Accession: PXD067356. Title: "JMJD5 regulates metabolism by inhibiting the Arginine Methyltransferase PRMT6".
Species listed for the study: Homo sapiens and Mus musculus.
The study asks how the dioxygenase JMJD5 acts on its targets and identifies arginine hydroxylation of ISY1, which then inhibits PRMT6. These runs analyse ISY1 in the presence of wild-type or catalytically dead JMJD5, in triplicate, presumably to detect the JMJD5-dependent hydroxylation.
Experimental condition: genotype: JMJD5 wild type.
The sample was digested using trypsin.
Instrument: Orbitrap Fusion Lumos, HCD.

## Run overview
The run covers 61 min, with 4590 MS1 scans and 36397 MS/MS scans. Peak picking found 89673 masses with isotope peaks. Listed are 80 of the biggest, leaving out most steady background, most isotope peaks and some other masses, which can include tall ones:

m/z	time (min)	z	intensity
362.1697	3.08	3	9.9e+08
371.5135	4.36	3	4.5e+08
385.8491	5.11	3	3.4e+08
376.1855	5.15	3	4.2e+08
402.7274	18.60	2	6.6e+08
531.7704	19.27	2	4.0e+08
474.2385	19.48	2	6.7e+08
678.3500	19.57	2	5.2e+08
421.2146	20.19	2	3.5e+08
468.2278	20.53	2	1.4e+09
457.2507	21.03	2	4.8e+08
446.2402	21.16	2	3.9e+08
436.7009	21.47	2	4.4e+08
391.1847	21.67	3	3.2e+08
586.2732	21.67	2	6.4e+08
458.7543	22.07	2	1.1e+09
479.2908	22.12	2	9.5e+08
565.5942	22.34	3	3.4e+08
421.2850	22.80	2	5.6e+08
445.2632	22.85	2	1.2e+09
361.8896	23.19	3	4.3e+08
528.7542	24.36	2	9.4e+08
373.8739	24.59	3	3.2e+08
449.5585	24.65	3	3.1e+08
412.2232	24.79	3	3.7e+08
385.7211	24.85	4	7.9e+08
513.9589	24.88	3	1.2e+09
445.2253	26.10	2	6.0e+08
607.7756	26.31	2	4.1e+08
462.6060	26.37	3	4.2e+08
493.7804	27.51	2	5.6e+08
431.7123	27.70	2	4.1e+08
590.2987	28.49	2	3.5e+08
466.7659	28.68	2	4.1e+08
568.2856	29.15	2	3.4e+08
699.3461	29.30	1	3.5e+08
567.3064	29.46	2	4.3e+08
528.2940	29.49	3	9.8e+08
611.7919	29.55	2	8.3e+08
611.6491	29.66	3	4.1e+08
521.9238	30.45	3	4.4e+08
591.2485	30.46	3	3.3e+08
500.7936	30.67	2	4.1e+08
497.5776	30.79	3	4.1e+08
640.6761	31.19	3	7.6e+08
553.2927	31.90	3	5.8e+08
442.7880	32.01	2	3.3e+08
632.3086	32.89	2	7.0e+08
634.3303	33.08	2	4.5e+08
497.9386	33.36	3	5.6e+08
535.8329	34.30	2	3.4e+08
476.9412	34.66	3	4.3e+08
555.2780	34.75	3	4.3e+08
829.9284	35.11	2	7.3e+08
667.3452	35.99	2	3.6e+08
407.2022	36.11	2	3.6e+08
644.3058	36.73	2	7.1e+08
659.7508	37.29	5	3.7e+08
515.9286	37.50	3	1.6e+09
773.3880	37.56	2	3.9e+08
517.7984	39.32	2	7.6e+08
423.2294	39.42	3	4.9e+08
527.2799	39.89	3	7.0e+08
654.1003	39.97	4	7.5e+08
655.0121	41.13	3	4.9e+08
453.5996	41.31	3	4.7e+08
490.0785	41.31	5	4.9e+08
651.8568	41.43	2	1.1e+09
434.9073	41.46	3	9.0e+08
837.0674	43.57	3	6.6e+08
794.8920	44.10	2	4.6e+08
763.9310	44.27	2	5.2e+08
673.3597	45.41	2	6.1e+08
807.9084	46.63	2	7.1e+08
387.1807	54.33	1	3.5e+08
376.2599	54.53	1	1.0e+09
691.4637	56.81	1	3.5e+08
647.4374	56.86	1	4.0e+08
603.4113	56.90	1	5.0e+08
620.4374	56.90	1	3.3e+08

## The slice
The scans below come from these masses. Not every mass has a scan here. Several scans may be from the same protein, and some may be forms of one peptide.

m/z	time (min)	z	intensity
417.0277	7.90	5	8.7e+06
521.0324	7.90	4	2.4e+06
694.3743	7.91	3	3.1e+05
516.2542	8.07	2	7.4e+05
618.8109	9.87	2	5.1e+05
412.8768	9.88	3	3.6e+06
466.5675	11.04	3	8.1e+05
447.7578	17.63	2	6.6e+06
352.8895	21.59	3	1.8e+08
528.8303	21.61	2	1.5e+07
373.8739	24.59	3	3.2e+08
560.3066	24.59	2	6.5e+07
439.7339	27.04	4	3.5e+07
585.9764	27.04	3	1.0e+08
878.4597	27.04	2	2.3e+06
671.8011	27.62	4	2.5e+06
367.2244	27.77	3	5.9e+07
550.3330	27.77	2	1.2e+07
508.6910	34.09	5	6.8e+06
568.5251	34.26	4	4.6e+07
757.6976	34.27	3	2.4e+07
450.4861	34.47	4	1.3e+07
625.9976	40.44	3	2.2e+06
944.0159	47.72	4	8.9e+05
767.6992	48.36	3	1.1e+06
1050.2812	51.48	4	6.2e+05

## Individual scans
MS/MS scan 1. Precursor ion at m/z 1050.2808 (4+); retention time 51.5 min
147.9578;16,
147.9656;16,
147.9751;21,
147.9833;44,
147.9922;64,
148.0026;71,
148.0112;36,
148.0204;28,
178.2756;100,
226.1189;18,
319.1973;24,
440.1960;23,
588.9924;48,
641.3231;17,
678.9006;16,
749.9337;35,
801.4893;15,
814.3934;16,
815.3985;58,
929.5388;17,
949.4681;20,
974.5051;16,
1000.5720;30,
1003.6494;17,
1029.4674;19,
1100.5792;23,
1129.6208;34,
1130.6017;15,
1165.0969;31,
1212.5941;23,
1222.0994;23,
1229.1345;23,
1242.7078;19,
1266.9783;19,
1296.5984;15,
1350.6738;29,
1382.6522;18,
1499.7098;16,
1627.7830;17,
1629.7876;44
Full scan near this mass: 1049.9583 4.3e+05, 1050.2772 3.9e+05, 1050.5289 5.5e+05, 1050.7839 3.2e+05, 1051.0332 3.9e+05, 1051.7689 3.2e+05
Call: ENGVNSPRMDLTLAELQEMASRQQQQIEAQQQLLATK at M+1 (prob. 90%)
Identified fragments: y3 319.20, y7 801.49, b15(2+) 814.39, y8 929.54, y9 1000.57, y19(2+) 1100.58, y10 1129.62, y20(2+) 1165.10, b22(2+) 1222.10, y21(2+) 1229.13, y11 1242.71, b12-H2O 1296.60, b15 1627.78

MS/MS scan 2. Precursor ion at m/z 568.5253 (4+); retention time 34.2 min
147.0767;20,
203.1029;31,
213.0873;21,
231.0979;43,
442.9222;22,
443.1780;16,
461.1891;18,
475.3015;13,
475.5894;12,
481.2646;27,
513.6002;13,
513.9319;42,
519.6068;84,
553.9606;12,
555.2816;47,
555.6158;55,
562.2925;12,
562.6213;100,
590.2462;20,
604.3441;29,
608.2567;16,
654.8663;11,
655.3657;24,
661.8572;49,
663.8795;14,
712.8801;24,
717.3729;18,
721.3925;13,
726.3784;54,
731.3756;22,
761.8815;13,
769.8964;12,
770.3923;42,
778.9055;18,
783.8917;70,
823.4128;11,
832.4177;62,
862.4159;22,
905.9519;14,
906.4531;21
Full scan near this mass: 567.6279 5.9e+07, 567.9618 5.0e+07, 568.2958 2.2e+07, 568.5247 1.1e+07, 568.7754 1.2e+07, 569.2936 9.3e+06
Call: TETEFPDEDEETRLYRLK (prob. 90%)
Identified fragments: a2 203.10, b2-H2O 213.09, b2 231.10, b4-H2O 443.18, b4 461.19, y7(2+) 475.30, y13(3+) 555.28, y13(3+) 13C 555.62, b5-H2O 590.25, y9(2+) 604.34, b5 608.26, y10(2+) 661.86, y11-H2O(2+) 717.37, y11(2+) 726.38, y12(2+) 783.89, y13-H2O(2+) 823.41, y13(2+) 832.42, y14(2+) 905.95, y14(2+) 13C 906.45

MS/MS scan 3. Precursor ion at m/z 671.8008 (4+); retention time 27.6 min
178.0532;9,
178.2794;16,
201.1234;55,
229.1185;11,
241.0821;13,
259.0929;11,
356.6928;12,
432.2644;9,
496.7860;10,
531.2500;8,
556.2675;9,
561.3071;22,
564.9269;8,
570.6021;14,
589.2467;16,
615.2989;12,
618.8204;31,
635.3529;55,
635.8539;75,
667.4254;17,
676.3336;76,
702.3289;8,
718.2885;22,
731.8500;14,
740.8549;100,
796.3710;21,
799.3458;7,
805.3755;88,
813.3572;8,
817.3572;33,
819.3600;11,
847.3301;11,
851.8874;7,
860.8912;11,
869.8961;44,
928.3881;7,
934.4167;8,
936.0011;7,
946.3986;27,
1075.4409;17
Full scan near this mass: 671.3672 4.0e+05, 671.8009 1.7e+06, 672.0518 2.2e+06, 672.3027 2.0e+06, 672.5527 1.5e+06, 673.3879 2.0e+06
Call: DIKEESDEEEEDDEESGRLRFK (prob. 99%)
Identified fragments: a2 201.12, b2 229.12, int. EE-H2O 241.08, int. EE 259.09, y7(2+) 432.26, y8(2+) 496.79, y9(2+) 561.31, b5 615.30, y10(2+) 618.82, y11(2+) 676.33, b6 702.33, y12-H2O(2+) 731.85, y12(2+) 740.85, y13-H2O(2+) 796.37, b7-H2O 799.35, y13(2+) 805.38, b7 817.36, y20(3+) 819.36, y14-H2O(2+) 860.89, y14(2+) 869.90, b8-H2O 928.39, y15(2+) 934.42, b8 946.40, b9 1075.44

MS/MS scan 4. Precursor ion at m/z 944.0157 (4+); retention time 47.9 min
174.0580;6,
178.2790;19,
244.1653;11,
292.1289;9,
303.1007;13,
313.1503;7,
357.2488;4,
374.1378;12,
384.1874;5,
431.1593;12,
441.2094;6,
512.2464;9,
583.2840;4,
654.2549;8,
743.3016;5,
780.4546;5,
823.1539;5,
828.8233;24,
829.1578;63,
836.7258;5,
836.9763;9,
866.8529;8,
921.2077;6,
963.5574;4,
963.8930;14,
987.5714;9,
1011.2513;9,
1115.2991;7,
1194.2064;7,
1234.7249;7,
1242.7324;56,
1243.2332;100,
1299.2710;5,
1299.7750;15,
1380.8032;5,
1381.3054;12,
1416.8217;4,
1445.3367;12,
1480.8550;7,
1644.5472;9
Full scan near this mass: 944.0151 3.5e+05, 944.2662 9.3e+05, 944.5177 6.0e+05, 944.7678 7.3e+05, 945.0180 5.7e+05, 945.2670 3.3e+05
Call: (+42.01)-MEAGPSGAAAGAYLPPLQQVFQAPRRPGIGTVGKPIK (prob. 90%)
Identified fragments: b1 174.06, int. GAY 292.13, b2 303.10, int. AGPS 313.15, y3 357.25, b3 374.14, int. PSGAA 384.19, b4 431.16, b7-H2O 654.25, b8 743.30, y23(3+) 828.82, y23(3+) 13C 829.16, y27(3+) 963.56, y27(3+) 13C 963.89, y22(2+) 1194.21, y23(2+) 1242.73, y23(2+) 13C 1243.23, y24(2+) 1299.27, y25(2+) 1380.80, y25(2+) 13C 1381.31

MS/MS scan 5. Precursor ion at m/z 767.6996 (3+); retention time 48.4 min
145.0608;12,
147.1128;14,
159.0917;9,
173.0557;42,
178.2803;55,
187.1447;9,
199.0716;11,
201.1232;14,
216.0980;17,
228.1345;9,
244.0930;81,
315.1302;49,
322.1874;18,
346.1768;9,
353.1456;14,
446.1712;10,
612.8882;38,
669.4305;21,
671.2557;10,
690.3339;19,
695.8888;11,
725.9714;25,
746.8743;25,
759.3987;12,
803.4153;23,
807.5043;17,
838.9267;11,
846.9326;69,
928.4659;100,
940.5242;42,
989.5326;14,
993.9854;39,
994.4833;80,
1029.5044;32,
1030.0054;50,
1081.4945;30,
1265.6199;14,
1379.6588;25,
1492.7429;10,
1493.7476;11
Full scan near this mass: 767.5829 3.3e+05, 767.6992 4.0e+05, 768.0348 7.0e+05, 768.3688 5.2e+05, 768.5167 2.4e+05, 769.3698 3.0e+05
Call: DGAAMYSLINALSTNREMSEK (prob. 99%)
Identified fragments: a2 145.06, y1 147.11, b2 173.06, int. SL 201.12, a3 216.10, int. IN 228.13, b3 244.09, b4 315.13, b5 446.17, y12(2+) 690.33, y13(2+) 746.87, y14(2+) 803.42, y15(2+) 846.93, y16(2+) 928.47, y17(2+) 993.99, y17(2+) 13C 994.48, y18(2+) 1029.50, y18(2+) 13C 1030.01, y9 1081.49, y11 1265.62, y12 1379.66, y13 1492.74, y13 13C 1493.75

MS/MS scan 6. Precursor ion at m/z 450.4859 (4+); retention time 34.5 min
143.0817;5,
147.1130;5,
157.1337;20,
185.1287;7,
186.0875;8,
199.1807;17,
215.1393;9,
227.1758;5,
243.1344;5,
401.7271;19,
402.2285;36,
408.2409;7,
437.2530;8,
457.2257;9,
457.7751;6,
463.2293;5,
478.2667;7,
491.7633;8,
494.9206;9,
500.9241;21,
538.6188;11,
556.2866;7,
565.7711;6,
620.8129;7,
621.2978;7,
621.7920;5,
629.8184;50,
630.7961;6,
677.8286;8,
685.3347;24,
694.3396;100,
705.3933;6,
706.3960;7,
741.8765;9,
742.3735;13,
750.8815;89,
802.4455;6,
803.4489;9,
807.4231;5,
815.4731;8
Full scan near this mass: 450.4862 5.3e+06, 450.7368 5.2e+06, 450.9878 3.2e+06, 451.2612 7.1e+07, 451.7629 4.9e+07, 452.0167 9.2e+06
Call: (+43.01)-AALLEFEERERQHK (prob. 80%)
Identified fragments: y1 147.11, int. AL-CO 157.13, int. AL 185.13, b2 186.09, int. LL-CO 199.18, int. LE-CO 215.14, int. LL 227.18, int. LE 243.13, y7(2+) 491.76, y11(3+) 500.92, y12(3+) 538.62, y8(2+) 556.29, y9-H2O(2+) 620.81, y9(2+) 629.82, y11-H2O(2+) 741.88, y11-NH3(2+) 742.37, y11(2+) 750.88, y12(2+) 807.42

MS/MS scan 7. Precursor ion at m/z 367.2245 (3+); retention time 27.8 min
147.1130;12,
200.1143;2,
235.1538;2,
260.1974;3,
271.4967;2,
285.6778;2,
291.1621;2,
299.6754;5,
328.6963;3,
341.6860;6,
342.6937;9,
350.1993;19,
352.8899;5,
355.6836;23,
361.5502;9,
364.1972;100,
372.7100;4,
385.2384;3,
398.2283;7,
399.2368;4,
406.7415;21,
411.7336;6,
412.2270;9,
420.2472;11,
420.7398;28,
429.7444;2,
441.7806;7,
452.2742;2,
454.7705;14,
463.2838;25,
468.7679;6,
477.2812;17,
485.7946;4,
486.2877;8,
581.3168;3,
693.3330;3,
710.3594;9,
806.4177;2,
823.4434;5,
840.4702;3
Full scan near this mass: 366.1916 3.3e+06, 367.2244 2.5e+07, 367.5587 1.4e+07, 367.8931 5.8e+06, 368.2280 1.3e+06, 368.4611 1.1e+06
Call: (+43.01)-RLREEILK (prob. 90%)
Identified fragments: y1 147.11, b1 200.11, b3(2+) 235.15, y2 260.20, b4-NH3(2+) 291.16, b4(2+) 299.68, b5-NH3(2+) 355.68, p-NH3(3+) 361.55, b5(2+) 364.20, int. LRE 399.24, b6-H2O(2+) 411.73, b6-NH3(2+) 412.23, b6(2+) 420.74, b3-NH3 452.27, b7-NH3(2+) 468.77, b7(2+) 477.28, b4-NH3 581.32, b5-NH3 710.36, b6-NH3 823.44, b6 840.47

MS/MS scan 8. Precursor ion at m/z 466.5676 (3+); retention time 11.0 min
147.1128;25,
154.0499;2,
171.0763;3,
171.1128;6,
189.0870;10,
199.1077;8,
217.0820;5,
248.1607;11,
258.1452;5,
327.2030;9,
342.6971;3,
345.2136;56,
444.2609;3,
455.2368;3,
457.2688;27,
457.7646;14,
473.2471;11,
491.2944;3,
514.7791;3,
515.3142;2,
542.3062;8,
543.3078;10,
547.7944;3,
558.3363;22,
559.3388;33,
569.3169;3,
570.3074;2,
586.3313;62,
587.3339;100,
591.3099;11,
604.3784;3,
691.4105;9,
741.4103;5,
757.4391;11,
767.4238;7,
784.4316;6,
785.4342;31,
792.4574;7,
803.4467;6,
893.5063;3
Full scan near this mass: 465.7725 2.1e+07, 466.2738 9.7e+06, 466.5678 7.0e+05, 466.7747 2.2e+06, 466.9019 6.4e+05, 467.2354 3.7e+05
Call: SESSNTTSLTRSK (prob. 90%)
Identified fragments: y1 147.11, a2 189.09, b2 217.08, y4 491.29, y10(2+) 547.79, y11(2+) 591.31, y5 604.38, y6 691.41, y7 792.46, y8 893.51

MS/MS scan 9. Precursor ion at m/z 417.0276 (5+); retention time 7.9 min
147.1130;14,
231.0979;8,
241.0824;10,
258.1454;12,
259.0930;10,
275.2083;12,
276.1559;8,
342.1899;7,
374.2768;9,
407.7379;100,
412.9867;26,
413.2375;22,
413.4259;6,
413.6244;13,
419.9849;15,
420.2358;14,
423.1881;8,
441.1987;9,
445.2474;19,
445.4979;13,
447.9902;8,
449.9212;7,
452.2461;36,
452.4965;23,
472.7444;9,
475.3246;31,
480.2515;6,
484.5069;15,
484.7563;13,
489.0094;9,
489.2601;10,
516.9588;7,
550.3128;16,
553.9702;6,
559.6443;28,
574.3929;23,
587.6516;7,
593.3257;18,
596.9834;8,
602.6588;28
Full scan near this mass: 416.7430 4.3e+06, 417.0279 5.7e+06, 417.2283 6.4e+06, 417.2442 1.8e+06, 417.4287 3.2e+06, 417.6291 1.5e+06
Call: RRGRNQQQIARPSQEEK (prob. 90%)
Identified fragments: y1 147.11, y2-H2O 258.15, y2 276.16, b8(3+) 342.19, p-H2O(5+) 413.43, p-NH3(5+) 413.62, y8(2+) 472.74, b13(3+) 516.96, b14(3+) 559.64, b15(3+) 602.66

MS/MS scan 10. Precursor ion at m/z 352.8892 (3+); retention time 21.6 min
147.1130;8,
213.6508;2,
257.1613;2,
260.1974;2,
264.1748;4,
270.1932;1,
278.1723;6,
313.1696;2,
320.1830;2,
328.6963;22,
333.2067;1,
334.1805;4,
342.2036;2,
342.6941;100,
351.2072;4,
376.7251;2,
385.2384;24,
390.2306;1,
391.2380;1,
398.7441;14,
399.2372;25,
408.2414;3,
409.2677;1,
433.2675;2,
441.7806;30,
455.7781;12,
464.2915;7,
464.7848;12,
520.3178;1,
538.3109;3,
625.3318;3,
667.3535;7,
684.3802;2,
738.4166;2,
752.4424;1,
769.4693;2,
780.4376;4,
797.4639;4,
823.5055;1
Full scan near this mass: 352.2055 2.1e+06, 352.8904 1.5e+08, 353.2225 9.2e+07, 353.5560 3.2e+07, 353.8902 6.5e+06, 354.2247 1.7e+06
Relative to scan 7, the neutral mass is about 43.01 Da lighter. Recurring here: that scan's y1 and y2. Moved by the same mass, divided by the ion's charge: that scan's b3(2+) to 213.65, b4(2+) to 278.17, b5(2+) to 342.69, b6 to 797.46, b6(2+) to 399.24.
Call: RLREEILK (prob. 95%)
Identified fragments: y1 147.11, b3(2+) 213.65, y2 260.20, b2 270.19, b4(2+) 278.17, b5-NH3(2+) 334.18, b5(2+) 342.69, b6-H2O(2+) 390.23, b6(2+) 399.24, b3-NH3 409.27, b7(2+) 455.78, b4-NH3 538.31, b5-NH3 667.35, b5 684.38, a6 769.47, b6-NH3 780.44, b6 797.46

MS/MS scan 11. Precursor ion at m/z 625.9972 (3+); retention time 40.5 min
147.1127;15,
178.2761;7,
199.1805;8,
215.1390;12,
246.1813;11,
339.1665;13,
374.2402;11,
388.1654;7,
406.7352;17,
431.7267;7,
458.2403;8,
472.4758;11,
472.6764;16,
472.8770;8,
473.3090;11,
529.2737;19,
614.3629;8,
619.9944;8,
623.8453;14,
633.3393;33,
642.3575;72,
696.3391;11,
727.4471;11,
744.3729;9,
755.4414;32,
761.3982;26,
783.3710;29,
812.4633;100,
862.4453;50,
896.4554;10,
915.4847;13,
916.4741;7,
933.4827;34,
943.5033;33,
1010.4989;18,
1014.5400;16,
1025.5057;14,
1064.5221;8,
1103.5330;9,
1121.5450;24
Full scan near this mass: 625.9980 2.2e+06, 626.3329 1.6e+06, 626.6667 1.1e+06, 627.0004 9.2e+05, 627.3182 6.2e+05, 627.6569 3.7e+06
Call: RVGDTLLGMATQC(+57.02)VQVK (prob. 99%)
Identified fragments: y1 147.11, int. TL 215.14, y2 246.18, y3 374.24, int. QC(+57.02)V 388.17, b8(2+) 406.74, y7(2+) 431.73, y8-H2O(2+) 458.24, y4 473.31, b5 529.27, a6 614.36, p-H2O(3+) 619.99, y5 633.34, b6 642.36, a7 727.45, y6-NH3 744.37, b7 755.44, y6 761.40, b8 812.46, y7 862.45, y8 933.48, b9 943.50, b10 1014.54, y9 1064.52, y10-H2O 1103.53, y10 1121.55

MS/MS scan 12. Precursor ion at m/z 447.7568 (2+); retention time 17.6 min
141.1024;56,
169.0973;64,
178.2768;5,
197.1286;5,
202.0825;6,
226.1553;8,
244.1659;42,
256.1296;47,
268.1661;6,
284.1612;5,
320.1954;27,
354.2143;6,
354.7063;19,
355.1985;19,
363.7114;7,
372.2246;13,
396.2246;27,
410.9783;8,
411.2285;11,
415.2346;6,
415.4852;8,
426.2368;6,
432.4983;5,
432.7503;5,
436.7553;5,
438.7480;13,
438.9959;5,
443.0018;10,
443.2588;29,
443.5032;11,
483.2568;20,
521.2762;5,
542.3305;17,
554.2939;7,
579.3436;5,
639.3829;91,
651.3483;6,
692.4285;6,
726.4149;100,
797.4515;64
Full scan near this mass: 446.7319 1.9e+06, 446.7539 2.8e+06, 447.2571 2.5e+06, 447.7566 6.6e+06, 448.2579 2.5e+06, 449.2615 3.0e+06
Call: PASPVAQPK (prob. 99%)
Identified fragments: a2 141.10, b2 169.10, int. PV 197.13, y2-H2O 226.16, y2 244.17, b3 256.13, int. PVA 268.17, int. SPV 284.16, y6(2+) 320.20, y3-H2O 354.21, y7-H2O(2+) 354.71, y3-NH3 355.20, y7(2+) 363.71, y3 372.22, int. PVAQ 396.22, y4-NH3 426.24, p-H2O(2+) 438.75, y4 443.26, y5 542.33, y6 639.38, b7 651.35, y7 726.41, y8 797.45

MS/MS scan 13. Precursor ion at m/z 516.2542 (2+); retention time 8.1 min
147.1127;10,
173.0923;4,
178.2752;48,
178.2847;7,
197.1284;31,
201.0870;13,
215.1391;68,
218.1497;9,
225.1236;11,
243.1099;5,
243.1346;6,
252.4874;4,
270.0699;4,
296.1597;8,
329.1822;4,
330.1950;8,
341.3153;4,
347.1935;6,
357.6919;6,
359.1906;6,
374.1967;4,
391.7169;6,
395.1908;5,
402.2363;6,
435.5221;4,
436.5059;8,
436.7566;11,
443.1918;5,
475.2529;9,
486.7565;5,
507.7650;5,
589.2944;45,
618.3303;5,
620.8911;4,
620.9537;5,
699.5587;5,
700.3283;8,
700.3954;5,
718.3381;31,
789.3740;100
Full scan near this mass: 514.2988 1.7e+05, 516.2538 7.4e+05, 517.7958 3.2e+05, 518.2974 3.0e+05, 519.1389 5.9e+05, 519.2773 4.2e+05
Call: EIAENQEAK (prob. 99%)
Identified fragments: y1 147.11, int. AE-CO 173.09, int. AE 201.09, a2 215.14, y2 218.15, b2-H2O 225.12, int. NQ 243.11, b2 243.13, b3-H2O 296.16, y3-H2O 329.18, y3 347.19, y7(2+) 395.19, int. AENQ 443.19, y4 475.25, y5 589.29, y6-H2O 700.33, y6 718.34, y7 789.37

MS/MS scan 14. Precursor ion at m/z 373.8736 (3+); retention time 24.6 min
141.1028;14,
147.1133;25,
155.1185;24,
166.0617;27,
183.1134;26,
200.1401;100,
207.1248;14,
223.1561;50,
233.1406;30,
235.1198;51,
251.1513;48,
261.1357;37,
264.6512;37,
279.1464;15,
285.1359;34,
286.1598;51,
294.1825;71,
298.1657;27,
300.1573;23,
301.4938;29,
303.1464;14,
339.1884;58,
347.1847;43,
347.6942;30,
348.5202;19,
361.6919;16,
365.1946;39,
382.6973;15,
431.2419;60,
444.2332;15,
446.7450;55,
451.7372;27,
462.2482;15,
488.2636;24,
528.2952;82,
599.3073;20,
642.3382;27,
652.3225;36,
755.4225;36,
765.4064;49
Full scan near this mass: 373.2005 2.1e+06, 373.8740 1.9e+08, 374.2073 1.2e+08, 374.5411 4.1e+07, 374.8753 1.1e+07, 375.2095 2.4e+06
Call: NIHINPHFK (prob. 99%)
Identified fragments: y1 147.11, a2 200.14, int. PH-CO 207.12, int. IH-CO 223.16, int. PH 235.12, int. IH 251.15, y4(2+) 264.65, int. HF 285.14, y2 294.18, y7(3+) 298.17, b3-H2O 347.18, b3 365.19, y3 431.24, y7(2+) 446.75, int. HINP 462.25, y4 528.30, y5 642.34, y6 755.42

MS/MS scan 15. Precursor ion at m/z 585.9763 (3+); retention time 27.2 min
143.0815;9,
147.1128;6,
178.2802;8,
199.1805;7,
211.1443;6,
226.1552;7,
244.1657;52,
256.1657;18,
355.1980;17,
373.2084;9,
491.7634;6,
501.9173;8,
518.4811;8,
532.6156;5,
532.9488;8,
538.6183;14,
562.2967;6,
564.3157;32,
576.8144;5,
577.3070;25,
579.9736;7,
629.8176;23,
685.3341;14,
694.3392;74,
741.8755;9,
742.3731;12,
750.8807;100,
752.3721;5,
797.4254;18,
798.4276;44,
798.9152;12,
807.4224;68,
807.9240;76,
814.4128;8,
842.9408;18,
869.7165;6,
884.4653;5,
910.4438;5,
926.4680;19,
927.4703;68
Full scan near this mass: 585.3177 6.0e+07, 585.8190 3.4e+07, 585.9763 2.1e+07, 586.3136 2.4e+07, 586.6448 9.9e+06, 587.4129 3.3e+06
Call: AALLEFEERERQHK (prob. 99%)
Identified fragments: b2 143.08, y1 147.11, b3 256.17, y7(2+) 491.76, y12(3+) 538.62, y13(3+) 562.30, p-H2O(3+) 579.97, y9(2+) 629.82, y10-H2O(2+) 685.33, y10(2+) 694.34, y11-H2O(2+) 741.88, y11-NH3(2+) 742.37, y11(2+) 750.88, y12-NH3(2+) 798.92, y12(2+) 807.42, y12(2+) 13C 807.92, y13(2+) 842.94

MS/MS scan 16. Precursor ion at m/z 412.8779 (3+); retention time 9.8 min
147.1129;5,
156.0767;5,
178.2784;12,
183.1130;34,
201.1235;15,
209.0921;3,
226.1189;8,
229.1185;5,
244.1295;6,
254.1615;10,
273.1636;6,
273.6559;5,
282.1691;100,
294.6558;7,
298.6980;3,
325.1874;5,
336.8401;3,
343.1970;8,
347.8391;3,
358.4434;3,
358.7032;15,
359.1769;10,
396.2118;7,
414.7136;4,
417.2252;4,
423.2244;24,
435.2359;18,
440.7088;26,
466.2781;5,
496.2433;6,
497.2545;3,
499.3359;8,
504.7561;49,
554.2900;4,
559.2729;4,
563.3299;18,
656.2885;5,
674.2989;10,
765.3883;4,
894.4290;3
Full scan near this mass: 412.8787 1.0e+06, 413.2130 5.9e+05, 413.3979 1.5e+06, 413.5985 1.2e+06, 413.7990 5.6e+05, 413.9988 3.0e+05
Call: DKVESDPRYK (prob. 99%)
Identified fragments: y1 147.11, int. VE-CO 201.12, b2-H2O 226.12, int. VE 229.12, b2 244.13, int. PR 254.16, y4-NH3(2+) 273.66, y4(2+) 282.17, b3-H2O 325.19, b3 343.20, int. PRY 417.23, y3 466.28, y8(2+) 497.25, b5 559.27, y4 563.33, b6-H2O 656.29, b6 674.30, y6 765.39, y7 894.43

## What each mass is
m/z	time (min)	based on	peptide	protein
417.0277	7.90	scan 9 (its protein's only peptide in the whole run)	RRGRNQQQIARPSQEEK	Ncor1 (rests on one peptide)
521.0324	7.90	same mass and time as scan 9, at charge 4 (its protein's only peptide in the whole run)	RRGRNQQQIARPSQEEK	Ncor1 (rests on one peptide)
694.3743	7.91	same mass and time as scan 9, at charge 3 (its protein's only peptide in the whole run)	RRGRNQQQIARPSQEEK	Ncor1 (rests on one peptide)
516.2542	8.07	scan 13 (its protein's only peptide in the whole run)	EIAENQEAK	TP53BP2 (rests on one peptide)
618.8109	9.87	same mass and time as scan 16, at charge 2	DKVESDPRYK	TCERG1
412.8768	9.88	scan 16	DKVESDPRYK	TCERG1
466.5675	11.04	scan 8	SESSNTTSLTRSK	KIAA0586
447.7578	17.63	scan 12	PASPVAQPK	RBM33
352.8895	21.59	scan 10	RLREEILK	RBM33 (or a close relative)
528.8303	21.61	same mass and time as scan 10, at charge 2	RLREEILK	RBM33 (or a close relative)
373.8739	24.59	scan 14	NIHINPHFK	RBM33
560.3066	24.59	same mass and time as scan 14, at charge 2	NIHINPHFK	RBM33
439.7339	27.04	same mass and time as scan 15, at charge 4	AALLEFEERERQHK	RBM33
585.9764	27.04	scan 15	AALLEFEERERQHK	RBM33
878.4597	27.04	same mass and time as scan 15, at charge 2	AALLEFEERERQHK	RBM33
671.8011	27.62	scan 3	DIKEESDEEEEDDEESGRLRFK	RBM33
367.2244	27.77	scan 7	(+43.01)-RLREEILK	RBM33 (or a close relative)
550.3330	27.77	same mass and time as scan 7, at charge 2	(+43.01)-RLREEILK	RBM33 (or a close relative)
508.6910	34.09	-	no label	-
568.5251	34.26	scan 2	TETEFPDEDEETRLYRLK	RBM33
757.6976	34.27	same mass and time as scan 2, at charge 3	TETEFPDEDEETRLYRLK	RBM33
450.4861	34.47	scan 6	(+43.01)-AALLEFEERERQHK (uncertain)	RBM33, if the peptide is right
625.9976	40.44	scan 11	RVGDTLLGMATQC(+57.02)VQVK	AGO1 (or a close relative)
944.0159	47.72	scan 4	(+42.01)-MEAGPSGAAAGAYLPPLQQVFQAPRRPGIGTVGKPIK	AGO1
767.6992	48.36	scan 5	DGAAMYSLINALSTNREMSEK	KIAA0586
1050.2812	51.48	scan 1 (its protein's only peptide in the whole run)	ENGVNSPRMDLTLAELQEMASRQQQQIEAQQQLLATK at M+1	TP53BP2 (rests on one peptide)

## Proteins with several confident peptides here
- Scans 1 and 13: 2 peptides of Apoptosis-stimulating of p53 protein 2 (TP53BP2, Q13625). These scans cover residues 116-152 and 181-189 of its 1128 residues.
- Scans 2, 3, 7, 10, 12, 14 and 15: 6 peptides of RNA-binding protein 33 (RBM33, Q96EV2). These scans cover residues 200-221, 254-267, 384-392, 763-771, 776-793 and 799-806 of its 1170 residues. 1 of the peptides could also come from a close relative. Scan 6 may belong here too.
- Scans 4 and 11: 2 peptides of Protein argonaute-1 (AGO1, Q9UL18). These scans cover residues 1-37 and 532-548 of its 857 residues. 1 of the peptides could also come from a close relative.
- Scans 5 and 8: 2 peptides of Protein TALPID3 (KIAA0586, Q9BVV6). These scans cover residues 381-393 and 498-518 of its 1533 residues.